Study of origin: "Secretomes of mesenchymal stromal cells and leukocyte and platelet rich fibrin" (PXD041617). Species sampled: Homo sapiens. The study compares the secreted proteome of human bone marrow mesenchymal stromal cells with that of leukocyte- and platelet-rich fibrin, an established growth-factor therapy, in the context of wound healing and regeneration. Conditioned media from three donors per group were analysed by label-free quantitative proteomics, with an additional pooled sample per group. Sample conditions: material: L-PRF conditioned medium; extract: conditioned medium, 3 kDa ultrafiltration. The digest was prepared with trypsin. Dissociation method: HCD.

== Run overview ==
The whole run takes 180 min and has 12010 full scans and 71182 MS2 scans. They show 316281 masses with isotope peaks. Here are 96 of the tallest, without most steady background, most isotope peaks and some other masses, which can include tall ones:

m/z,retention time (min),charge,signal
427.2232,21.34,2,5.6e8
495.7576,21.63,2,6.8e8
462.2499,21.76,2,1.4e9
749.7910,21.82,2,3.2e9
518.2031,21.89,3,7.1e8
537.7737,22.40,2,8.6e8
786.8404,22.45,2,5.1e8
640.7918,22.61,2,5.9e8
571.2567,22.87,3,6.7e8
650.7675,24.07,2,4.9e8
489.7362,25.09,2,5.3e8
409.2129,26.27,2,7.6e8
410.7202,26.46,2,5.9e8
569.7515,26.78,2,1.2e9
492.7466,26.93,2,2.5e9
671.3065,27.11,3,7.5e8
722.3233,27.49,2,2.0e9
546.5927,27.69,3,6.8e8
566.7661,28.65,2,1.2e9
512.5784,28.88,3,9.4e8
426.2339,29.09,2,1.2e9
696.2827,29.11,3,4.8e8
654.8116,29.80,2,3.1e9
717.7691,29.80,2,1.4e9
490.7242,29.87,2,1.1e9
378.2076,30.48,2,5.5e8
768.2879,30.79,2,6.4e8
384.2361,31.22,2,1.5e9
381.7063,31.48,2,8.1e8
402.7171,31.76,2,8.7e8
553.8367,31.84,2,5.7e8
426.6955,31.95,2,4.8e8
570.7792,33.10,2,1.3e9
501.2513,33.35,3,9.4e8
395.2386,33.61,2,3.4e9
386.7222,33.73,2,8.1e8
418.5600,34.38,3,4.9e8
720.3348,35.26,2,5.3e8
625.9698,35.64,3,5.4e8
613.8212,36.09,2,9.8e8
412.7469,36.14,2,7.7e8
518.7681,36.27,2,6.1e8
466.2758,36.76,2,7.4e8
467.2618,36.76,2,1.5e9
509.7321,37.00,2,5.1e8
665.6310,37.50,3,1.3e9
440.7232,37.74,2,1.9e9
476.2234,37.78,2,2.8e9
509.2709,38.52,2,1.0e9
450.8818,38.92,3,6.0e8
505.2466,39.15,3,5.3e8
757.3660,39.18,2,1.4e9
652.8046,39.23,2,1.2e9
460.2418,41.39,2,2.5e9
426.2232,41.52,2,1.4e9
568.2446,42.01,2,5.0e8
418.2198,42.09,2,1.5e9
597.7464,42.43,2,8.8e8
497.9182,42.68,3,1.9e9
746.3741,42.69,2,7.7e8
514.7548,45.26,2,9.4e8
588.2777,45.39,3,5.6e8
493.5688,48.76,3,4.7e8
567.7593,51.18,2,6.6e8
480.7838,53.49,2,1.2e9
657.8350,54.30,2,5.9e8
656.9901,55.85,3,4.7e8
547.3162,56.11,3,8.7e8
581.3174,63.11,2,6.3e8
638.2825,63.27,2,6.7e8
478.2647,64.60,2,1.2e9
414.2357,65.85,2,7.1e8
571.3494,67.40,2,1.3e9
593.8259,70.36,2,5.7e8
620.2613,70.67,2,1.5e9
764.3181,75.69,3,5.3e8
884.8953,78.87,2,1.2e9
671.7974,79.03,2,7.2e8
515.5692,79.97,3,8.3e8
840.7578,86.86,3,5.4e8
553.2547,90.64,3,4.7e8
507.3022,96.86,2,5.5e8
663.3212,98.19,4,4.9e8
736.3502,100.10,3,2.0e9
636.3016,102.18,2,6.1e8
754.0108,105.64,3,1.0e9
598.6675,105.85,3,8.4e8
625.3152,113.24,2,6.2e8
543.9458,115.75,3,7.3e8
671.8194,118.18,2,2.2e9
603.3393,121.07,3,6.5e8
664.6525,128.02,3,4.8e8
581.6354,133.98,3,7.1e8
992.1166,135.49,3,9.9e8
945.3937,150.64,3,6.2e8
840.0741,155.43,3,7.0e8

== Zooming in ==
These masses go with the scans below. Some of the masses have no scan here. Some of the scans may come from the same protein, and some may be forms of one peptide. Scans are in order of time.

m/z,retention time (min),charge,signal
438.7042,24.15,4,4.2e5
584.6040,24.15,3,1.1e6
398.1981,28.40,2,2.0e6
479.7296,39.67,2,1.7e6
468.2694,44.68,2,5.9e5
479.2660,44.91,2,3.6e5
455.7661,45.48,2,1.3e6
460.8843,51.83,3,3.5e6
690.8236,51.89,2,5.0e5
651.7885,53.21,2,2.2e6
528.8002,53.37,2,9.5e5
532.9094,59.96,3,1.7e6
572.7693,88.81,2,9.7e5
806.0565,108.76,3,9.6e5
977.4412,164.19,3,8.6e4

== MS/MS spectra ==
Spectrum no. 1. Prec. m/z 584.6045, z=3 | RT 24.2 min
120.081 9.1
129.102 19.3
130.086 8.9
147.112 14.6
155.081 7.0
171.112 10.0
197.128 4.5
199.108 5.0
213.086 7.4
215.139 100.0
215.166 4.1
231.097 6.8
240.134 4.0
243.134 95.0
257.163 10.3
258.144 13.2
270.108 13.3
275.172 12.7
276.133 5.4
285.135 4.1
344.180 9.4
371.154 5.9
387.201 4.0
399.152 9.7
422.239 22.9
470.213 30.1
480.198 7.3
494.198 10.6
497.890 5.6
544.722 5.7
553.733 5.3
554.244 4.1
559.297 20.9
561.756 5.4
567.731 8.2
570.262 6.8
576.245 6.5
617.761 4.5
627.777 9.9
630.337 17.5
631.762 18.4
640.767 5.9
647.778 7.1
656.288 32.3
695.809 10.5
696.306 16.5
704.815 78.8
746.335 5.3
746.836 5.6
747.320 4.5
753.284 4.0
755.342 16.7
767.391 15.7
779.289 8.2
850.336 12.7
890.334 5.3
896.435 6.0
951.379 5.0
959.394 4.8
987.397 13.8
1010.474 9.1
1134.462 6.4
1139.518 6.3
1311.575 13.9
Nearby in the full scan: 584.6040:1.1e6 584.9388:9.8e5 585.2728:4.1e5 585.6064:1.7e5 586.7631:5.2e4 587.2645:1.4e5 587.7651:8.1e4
Call: LETPGDENEHAHFQK (firm, 99%)
From: Amyloid-beta precursor protein (APP, P05067)
Fragment assignments: 147.112 y1; 275.172 y2; 422.239 y3; 559.297 y4; 630.337 y5; 767.391 y6; 896.435 y7; 1010.474 y8; 1139.518 y9; 570.262 y9²⁺; 627.777 y10²⁺; 1311.575 y11; 656.288 y11²⁺; 704.815 y12²⁺; 470.213 y12³⁺; 755.342 y13²⁺; 243.134 b2; 344.180 b3; 129.102 y1-H2O; 130.086 y1-NH3; 258.144 y2-NH3; 561.756 y9-NH3²⁺; 647.778 y11-NH3²⁺; 695.809 y12-H2O²⁺; 696.306 y12-NH3²⁺; 746.335 y13-H2O²⁺; 215.139 a2; 155.081 int PG; 171.112 int TP-CO; 199.108 int TP; 213.086 int ET-H2O; 231.097 int ET; 270.108 int PGD; 276.133 int FQ; 285.135 int HF; 371.154 int TPGD; 399.152 int PGDE; 120.081 immonium F; 746.836 y13-H2O²⁺ 13C

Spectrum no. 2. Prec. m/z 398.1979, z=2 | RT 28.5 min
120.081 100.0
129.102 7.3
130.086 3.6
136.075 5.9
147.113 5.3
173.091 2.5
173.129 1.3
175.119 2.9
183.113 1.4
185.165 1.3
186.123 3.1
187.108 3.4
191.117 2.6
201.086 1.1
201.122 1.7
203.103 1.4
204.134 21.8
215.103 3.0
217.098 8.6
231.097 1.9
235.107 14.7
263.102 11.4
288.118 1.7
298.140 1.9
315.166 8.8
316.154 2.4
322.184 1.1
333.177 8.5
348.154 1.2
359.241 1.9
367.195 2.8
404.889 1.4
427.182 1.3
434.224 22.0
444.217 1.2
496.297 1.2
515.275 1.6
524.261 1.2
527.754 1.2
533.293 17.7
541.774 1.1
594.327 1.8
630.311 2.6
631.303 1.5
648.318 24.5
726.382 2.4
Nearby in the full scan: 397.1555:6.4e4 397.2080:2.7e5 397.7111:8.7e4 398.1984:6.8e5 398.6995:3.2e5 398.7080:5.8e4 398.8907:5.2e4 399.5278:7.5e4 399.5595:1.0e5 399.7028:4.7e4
Call: FDVTEGK (firm, 99%)
From: Amyloid-beta precursor protein (APP, P05067)
Fragment assignments: 147.113 y1; 204.134 y2; 333.177 y3; 434.224 y4; 533.293 y5; 648.318 y6; 263.102 b2; 129.102 y1-H2O; 130.086 y1-NH3; 186.123 y2-H2O; 187.108 y2-NH3; 315.166 y3-H2O; 316.154 y3-NH3; 630.311 y6-H2O; 235.107 a2; 173.129 int VT-CO; 183.113 int VT-H2O; 201.122 int VT; 203.103 int TE-CO; 215.103 int DV; 231.097 int TE; 288.118 int TEG; 120.081 immonium F

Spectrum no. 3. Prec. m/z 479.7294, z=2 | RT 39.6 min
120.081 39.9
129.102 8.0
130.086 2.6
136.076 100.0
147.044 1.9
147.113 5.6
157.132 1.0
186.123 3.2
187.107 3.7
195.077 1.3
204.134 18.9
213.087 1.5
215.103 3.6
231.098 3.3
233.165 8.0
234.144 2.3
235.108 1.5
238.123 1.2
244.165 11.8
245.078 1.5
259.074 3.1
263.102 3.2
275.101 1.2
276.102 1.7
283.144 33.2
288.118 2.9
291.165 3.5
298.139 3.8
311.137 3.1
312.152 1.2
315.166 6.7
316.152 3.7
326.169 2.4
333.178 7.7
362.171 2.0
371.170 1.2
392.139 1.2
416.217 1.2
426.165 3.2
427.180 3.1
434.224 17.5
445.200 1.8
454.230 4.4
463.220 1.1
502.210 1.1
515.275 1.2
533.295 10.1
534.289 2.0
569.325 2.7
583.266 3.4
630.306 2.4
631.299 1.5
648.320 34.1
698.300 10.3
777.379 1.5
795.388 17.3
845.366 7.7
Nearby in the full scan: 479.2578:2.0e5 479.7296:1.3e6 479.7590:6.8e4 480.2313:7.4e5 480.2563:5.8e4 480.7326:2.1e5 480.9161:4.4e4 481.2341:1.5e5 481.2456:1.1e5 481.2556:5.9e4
Compared with scan 2, the neutral mass is about 163.06 Da heavier. Recurring here: scan 2's y1, y2, y3, y4, y5 and y6. Moved by the same mass: scan 2's b2 to 426.165 (b3 here).
Call: YFDVTEGK (firm, 99%)
From: Amyloid-beta precursor protein (APP, P05067)
Fragment assignments: 147.113 y1; 204.134 y2; 333.178 y3; 434.224 y4; 533.295 y5; 648.320 y6; 795.388 y7; 311.137 b2; 426.165 b3; 129.102 y1-H2O; 130.086 y1-NH3; 186.123 y2-H2O; 187.107 y2-NH3; 315.166 y3-H2O; 316.152 y3-NH3; 416.217 y4-H2O; 630.306 y6-H2O; 631.299 y6-NH3; 777.379 y7-H2O; 283.144 a2; 213.087 int TE-H2O; 215.103 int DV; 231.098 int TE; 235.108 int FD-CO; 263.102 int FD; 288.118 int TEG; 362.171 int FDV; 463.220 int FDVT; 120.081 immonium F; 136.076 immonium Y

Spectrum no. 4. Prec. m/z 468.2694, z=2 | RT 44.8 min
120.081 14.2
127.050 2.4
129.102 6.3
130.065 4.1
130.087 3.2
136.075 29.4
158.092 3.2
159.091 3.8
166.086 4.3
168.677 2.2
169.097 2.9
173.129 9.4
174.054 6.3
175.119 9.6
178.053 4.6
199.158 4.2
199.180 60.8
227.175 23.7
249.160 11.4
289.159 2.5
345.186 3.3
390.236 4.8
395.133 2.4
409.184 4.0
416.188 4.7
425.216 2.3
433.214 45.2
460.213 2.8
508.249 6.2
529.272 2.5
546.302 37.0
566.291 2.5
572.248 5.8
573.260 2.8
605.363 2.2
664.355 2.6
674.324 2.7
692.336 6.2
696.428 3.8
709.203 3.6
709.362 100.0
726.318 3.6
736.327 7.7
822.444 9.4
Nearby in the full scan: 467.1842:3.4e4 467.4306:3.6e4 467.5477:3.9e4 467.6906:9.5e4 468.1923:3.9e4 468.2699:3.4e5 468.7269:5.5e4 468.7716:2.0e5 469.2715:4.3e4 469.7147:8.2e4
Call: LIYLGSNR (firm, 99%)
From: Immunoglobulin kappa variable 2D-28 (IGKV2D-28, P01615)
Fragment assignments: 175.119 y1; 289.159 y2; 433.214 y4; 546.302 y5; 709.362 y6; 822.444 y7; 227.175 b2; 390.236 b3; 158.092 y1-NH3; 416.188 y4-NH3; 529.272 y5-NH3; 692.336 y6-NH3; 199.180 a2; 136.075 immonium Y

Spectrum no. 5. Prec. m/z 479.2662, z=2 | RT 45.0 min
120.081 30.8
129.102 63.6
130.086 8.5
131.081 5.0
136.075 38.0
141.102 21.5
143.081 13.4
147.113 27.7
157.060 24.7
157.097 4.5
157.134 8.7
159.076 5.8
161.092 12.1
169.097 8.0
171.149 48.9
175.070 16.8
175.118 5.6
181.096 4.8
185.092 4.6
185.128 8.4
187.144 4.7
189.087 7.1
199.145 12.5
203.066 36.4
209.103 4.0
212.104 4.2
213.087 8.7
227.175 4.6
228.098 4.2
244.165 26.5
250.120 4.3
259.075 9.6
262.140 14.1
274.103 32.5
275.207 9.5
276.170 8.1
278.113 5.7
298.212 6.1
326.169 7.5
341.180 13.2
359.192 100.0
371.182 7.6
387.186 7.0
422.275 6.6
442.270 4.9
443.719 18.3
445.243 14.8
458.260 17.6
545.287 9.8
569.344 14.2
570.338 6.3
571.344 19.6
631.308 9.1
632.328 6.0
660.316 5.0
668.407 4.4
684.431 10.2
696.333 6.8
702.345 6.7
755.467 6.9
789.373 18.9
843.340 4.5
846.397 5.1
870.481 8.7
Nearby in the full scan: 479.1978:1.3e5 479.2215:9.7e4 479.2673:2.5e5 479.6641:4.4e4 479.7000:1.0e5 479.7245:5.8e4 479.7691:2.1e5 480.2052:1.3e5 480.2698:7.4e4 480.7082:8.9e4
Call: SDALLVPDK (firm, 99%)
From: Amyloid-beta precursor protein (APP, P05067)
Fragment assignments: 147.113 y1; 262.140 y2; 359.192 y3; 458.260 y4; 571.344 y5; 684.431 y6; 755.467 y7; 203.066 b2; 274.103 b3; 387.186 b4; 129.102 y1-H2O; 130.086 y1-NH3; 341.180 y3-H2O; 175.070 a2; 298.212 int ALL

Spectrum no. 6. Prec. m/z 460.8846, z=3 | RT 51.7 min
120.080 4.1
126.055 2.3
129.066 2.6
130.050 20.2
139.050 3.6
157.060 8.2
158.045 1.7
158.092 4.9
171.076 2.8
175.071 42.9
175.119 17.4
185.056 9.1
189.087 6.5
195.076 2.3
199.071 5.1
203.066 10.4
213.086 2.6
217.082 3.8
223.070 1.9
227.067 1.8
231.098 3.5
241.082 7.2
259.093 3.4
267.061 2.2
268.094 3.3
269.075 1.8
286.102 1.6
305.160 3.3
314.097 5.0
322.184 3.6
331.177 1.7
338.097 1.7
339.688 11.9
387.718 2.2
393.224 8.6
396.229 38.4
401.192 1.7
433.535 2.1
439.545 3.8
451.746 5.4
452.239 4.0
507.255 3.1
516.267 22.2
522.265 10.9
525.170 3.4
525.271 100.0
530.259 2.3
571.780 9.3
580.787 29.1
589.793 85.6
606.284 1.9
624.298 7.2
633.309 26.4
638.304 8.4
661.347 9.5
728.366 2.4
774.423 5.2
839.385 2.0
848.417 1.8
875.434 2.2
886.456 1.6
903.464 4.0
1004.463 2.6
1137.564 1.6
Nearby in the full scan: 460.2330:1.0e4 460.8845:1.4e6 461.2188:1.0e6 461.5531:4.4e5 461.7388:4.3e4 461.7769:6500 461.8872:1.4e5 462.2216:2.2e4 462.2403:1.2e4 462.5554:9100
Call: DSEEEIREAFR (firm, 99%)
From: Calmodulin-1 (CALM1, P0DP23)
Fragment assignments: 175.119 y1; 322.184 y2; 393.224 y3; 522.265 y4; 339.688 y5²⁺; 396.229 y6²⁺; 525.271 y8²⁺; 589.793 y9²⁺; 633.309 y10²⁺; 203.066 b2; 158.092 y1-NH3; 305.160 y2-NH3; 661.347 y5-NH3; 331.177 y5-NH3²⁺; 774.423 y6-NH3; 387.718 y6-NH3²⁺; 903.464 y7-NH3; 451.746 y7-H2O²⁺; 452.239 y7-NH3²⁺; 516.267 y8-H2O²⁺; 580.787 y9-H2O²⁺; 624.298 y10-H2O²⁺; 185.056 b2-H2O; 314.097 b3-H2O; 175.071 a2; 189.087 int SE-CO; 199.071 int SE-H2O; 217.082 int SE; 231.098 int EE-CO; 241.082 int EE-H2O; 259.093 int EE; 120.080 immonium F

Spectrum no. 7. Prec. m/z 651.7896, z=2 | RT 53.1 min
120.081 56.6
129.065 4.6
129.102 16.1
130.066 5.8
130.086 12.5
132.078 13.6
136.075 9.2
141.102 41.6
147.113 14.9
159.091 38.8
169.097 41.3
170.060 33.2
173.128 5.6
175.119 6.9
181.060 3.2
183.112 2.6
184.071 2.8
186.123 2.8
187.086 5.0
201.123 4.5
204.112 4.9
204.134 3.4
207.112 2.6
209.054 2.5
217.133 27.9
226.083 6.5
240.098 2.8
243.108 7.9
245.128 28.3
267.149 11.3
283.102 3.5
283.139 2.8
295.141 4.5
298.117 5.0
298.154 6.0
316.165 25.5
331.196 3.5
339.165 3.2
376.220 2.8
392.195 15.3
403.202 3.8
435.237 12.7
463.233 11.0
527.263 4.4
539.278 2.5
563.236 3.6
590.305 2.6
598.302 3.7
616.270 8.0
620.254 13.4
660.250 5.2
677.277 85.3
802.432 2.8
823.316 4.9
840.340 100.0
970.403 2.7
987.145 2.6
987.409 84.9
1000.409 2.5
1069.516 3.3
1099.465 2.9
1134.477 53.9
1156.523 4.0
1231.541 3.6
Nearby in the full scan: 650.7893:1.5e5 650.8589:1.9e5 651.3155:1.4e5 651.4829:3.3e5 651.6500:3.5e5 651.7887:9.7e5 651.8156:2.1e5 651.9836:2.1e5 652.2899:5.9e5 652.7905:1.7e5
Call: APFFYGGC(+57.02)GGNR (firm, 99%)
From: Amyloid-beta precursor protein (APP, P05067)
Fragment assignments: 175.119 y1; 403.202 y4; 563.236 y5; 620.254 y6; 677.277 y7; 840.340 y8; 987.409 y9; 1134.477 y10; 1231.541 y11; 616.270 y11²⁺; 169.097 b2; 316.165 b3; 463.233 b4; 660.250 y7-NH3; 823.316 y8-NH3; 298.154 b3-H2O; 141.102 a2; 435.237 a4; 217.133 int PF-CO; 245.128 int PF; 267.149 int FF-CO; 295.141 int FF; 392.195 int PFF; 120.081 immonium F; 136.075 immonium Y

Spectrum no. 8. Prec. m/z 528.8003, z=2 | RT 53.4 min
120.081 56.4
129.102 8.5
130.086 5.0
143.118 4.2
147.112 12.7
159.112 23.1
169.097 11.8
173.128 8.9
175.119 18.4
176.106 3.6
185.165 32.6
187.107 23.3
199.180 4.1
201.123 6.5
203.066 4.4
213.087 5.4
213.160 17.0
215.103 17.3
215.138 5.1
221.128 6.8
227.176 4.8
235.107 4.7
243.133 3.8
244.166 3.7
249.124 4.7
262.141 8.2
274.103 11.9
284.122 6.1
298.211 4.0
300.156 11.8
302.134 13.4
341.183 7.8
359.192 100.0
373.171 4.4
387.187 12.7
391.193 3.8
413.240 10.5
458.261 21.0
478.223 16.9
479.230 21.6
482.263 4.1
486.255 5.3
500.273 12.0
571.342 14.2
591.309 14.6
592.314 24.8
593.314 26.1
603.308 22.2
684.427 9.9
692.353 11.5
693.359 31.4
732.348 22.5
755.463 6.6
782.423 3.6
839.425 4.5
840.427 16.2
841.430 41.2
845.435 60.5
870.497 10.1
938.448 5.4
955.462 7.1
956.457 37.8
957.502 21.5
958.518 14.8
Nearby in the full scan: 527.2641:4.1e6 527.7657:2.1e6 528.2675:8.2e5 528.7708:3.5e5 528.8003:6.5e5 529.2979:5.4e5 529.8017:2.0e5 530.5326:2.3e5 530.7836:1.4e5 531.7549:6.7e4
Relative to scan 5, this peptide measures about 99.07 Da heavier. Recurring here: scan 5's y1, y2, y3, y4, y5, y6 and y7. Moved by the same mass: scan 5's b2 to 302.134 (b3 here), b3 to 373.171 (b4 here), b4 to 486.255 (b5 here).
Call: VSDALLVPDK (firm, 99%)
From: Amyloid-beta precursor protein (APP, P05067)
Fragment assignments: 147.112 y1; 262.141 y2; 359.192 y3; 458.261 y4; 571.342 y5; 684.427 y6; 755.463 y7; 870.497 y8; 187.107 b2; 302.134 b3; 373.171 b4; 486.255 b5; 129.102 y1-H2O; 130.086 y1-NH3; 341.183 y3-H2O; 169.097 b2-H2O; 284.122 b3-H2O; 159.112 a2; 274.103 int SDA; 298.211 int ALL; 300.156 int DAL; 387.187 int SDAL; 413.240 int DALL

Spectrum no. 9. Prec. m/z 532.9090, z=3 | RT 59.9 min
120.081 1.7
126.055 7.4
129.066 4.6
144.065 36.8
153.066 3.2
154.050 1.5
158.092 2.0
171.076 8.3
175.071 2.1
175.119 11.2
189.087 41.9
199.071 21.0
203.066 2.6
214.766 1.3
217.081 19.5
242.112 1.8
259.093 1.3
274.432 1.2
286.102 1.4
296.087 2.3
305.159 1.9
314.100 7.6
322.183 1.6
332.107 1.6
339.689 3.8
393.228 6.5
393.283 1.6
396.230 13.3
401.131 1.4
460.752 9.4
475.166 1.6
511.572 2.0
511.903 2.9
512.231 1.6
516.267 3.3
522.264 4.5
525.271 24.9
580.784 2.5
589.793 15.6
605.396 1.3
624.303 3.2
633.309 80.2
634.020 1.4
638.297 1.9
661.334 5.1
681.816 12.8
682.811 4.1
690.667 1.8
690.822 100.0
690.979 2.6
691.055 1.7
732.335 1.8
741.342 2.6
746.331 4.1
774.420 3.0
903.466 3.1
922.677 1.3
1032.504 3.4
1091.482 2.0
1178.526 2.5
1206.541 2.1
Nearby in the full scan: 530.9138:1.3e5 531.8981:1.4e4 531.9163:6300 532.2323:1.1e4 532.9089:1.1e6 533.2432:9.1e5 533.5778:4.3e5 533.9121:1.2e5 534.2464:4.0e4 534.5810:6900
Against scan 6, this peptide measures about 216.07 Da heavier. Recurring here: scan 6's y2, y3, y4, y5²⁺, y6²⁺, y8²⁺, y9²⁺ and y10²⁺.
Call: DTDSEEEIREAFR (firm, 99%)
From: Calmodulin-1 (CALM1, P0DP23)
Fragment assignments: 175.119 y1; 322.183 y2; 393.228 y3; 522.264 y4; 339.689 y5²⁺; 396.230 y6²⁺; 460.752 y7²⁺; 525.271 y8²⁺; 589.793 y9²⁺; 633.309 y10²⁺; 690.822 y11²⁺; 741.342 y12²⁺; 217.081 b2; 332.107 b3; 158.092 y1-NH3; 305.159 y2-NH3; 661.334 y5-NH3; 774.420 y6-NH3; 903.466 y7-NH3; 1032.504 y8-NH3; 516.267 y8-H2O²⁺; 580.784 y9-H2O²⁺; 624.303 y10-H2O²⁺; 681.816 y11-H2O²⁺; 732.335 y12-H2O²⁺; 199.071 b2-H2O; 314.100 b3-H2O; 401.131 b4-H2O; 189.087 a2; 175.071 int DS-CO; 203.066 int DS; 259.093 int EE; 475.166 int SEEE; 120.081 immonium F

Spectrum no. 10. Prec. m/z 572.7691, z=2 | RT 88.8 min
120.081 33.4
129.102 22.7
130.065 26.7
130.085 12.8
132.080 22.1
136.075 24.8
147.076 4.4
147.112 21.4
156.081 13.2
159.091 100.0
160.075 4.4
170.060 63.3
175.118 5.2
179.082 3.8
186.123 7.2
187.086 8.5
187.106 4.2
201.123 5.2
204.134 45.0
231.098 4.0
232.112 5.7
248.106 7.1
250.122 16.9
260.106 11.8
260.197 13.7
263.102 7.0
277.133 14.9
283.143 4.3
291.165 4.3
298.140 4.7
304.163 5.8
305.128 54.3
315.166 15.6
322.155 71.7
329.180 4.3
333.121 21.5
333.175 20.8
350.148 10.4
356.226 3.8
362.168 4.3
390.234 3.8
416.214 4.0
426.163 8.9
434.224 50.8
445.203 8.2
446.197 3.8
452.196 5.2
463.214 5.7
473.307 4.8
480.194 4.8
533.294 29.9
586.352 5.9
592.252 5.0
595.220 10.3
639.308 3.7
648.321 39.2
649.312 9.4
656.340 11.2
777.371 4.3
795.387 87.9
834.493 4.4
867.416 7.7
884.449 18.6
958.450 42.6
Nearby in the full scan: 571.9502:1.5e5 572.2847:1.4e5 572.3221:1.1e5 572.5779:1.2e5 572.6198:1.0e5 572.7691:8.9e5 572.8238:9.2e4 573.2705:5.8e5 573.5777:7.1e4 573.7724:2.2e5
Relative to scan 3, the neutral mass is about 186.08 Da heavier. Recurring here: scan 3's y1, y2, y3, y4, y5, y6 and y7.
Call: WYFDVTEGK (firm, 99%)
From: Amyloid-beta precursor protein (APP, P05067)
Fragment assignments: 147.112 y1; 204.134 y2; 333.175 y3; 434.224 y4; 533.294 y5; 648.321 y6; 795.387 y7; 958.450 y8; 350.148 b2; 129.102 y1-H2O; 130.085 y1-NH3; 186.123 y2-H2O; 187.106 y2-NH3; 315.166 y3-H2O; 416.214 y4-H2O; 777.371 y7-H2O; 322.155 a2; 201.123 int VT; 231.098 int TE; 263.102 int FD; 362.168 int FDV; 426.163 int YFD; 120.081 immonium F; 136.075 immonium Y; 159.091 immonium W

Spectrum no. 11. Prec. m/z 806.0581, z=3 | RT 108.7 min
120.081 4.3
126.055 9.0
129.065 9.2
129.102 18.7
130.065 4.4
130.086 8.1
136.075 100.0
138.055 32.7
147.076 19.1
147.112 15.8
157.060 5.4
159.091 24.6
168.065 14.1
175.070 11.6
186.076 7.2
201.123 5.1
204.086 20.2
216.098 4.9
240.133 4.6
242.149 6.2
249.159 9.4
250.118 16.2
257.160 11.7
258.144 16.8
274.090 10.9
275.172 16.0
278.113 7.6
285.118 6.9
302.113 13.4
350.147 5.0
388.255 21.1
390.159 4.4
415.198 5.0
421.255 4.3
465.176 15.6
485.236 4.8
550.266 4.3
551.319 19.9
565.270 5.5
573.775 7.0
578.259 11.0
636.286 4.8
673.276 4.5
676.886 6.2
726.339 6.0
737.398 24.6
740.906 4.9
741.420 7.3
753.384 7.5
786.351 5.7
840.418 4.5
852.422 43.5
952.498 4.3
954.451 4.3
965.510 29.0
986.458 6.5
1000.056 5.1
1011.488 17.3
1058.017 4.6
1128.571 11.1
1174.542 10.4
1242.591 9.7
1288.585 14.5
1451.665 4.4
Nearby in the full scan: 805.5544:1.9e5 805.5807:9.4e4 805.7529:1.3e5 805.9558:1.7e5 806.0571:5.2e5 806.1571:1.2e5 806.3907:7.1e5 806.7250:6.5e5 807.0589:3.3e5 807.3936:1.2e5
Call: SSQSLLHSNGYNYLDWYLQK (firm, 99%)
From: Immunoglobulin kappa variable 2D-28 (IGKV2D-28, P01615)
Fragment assignments: 147.112 y1; 275.172 y2; 388.255 y3; 551.319 y4; 737.398 y5; 852.422 y6; 965.510 y7; 1128.571 y8; 1242.591 y9; 175.070 b2; 390.159 b4; 753.384 b7; 840.418 b8; 954.451 b9; 1011.488 b10; 1174.542 b11; 1288.585 b12; 1451.665 b13; 726.339 b13²⁺; 129.102 y1-H2O; 130.086 y1-NH3; 257.160 y2-H2O; 258.144 y2-NH3; 157.060 b2-H2O; 285.118 b3-H2O; 485.236 b5-H2O; 636.286 b12-NH3²⁺; 147.076 a2; 201.123 int SL; 216.098 int SQ; 242.149 int LQ; 250.118 int YN-CO; 278.113 int YN; 302.113 int DW; 350.147 int WY; 415.198 int LDW; 465.176 int DWY; 578.259 int YLDW; 136.075 immonium Y; 159.091 immonium W

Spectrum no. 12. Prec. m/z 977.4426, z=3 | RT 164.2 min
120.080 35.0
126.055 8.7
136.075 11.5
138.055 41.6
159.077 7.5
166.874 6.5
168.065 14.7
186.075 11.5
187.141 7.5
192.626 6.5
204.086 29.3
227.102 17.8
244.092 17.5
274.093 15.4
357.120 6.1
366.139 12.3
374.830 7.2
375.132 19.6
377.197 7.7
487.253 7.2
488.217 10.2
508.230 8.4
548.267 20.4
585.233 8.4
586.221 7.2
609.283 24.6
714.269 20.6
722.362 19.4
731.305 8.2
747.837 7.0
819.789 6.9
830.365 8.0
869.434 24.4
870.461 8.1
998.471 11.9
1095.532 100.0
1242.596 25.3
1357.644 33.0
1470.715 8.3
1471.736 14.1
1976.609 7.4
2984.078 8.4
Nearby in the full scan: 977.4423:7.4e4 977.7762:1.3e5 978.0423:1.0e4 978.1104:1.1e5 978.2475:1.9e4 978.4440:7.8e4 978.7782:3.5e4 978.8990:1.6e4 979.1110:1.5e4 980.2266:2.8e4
Call: QDMINEVDADGNGTIDFPEFLTMMAR (firm, 99%)
From: Calmodulin-1 (CALM1, P0DP23)
Fragment assignments: 377.197 y3; 508.230 y4; 609.283 y5; 722.362 y6; 869.434 y7; 998.471 y8; 1095.532 y9; 548.267 y9²⁺; 1242.596 y10; 1357.644 y11; 1470.715 y12; 244.092 b2; 375.132 b3; 488.217 b4; 731.305 b6; 830.365 b7; 357.120 b3-H2O; 585.233 b5-NH3; 714.269 b6-NH3; 159.077 int GT; 227.102 int PE; 487.253 int PEFL; 120.080 immonium F

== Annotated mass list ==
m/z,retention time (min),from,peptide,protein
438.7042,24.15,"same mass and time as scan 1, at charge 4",LETPGDENEHAHFQK,APP
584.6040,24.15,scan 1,LETPGDENEHAHFQK,APP
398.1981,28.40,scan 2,FDVTEGK,APP
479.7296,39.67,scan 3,YFDVTEGK,APP
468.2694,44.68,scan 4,LIYLGSNR,IGKV2D-28
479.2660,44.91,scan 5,SDALLVPDK,APP
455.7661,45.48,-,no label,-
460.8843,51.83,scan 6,DSEEEIREAFR,CALM1
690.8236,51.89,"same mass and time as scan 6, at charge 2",DSEEEIREAFR,CALM1
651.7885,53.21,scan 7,APFFYGGC(+57.02)GGNR,APP
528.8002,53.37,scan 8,VSDALLVPDK,APP
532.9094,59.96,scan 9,DTDSEEEIREAFR,CALM1
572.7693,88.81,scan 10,WYFDVTEGK,APP
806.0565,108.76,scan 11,SSQSLLHSNGYNYLDWYLQK,IGKV2D-28
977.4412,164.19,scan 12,QDMINEVDADGNGTIDFPEFLTMMAR,CALM1

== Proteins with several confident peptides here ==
- Scans 1, 2, 3, 5, 7, 8 and 10: 7 peptides of Amyloid-beta precursor protein (APP, P05067). These scans cover residues 123-132, 307-315, 317-328 and 379-393 of its 770 residues.
- Scans 4 and 11: 2 peptides of Immunoglobulin kappa variable 2D-28 (IGKV2D-28, P01615). These scans cover residues 45-64 and 72-79 of its 120 residues.
- Scans 6, 9 and 12: 3 peptides of Calmodulin-1 (CALM1, P0DP23). These scans cover residues 50-75 and 79-91 of its 149 residues.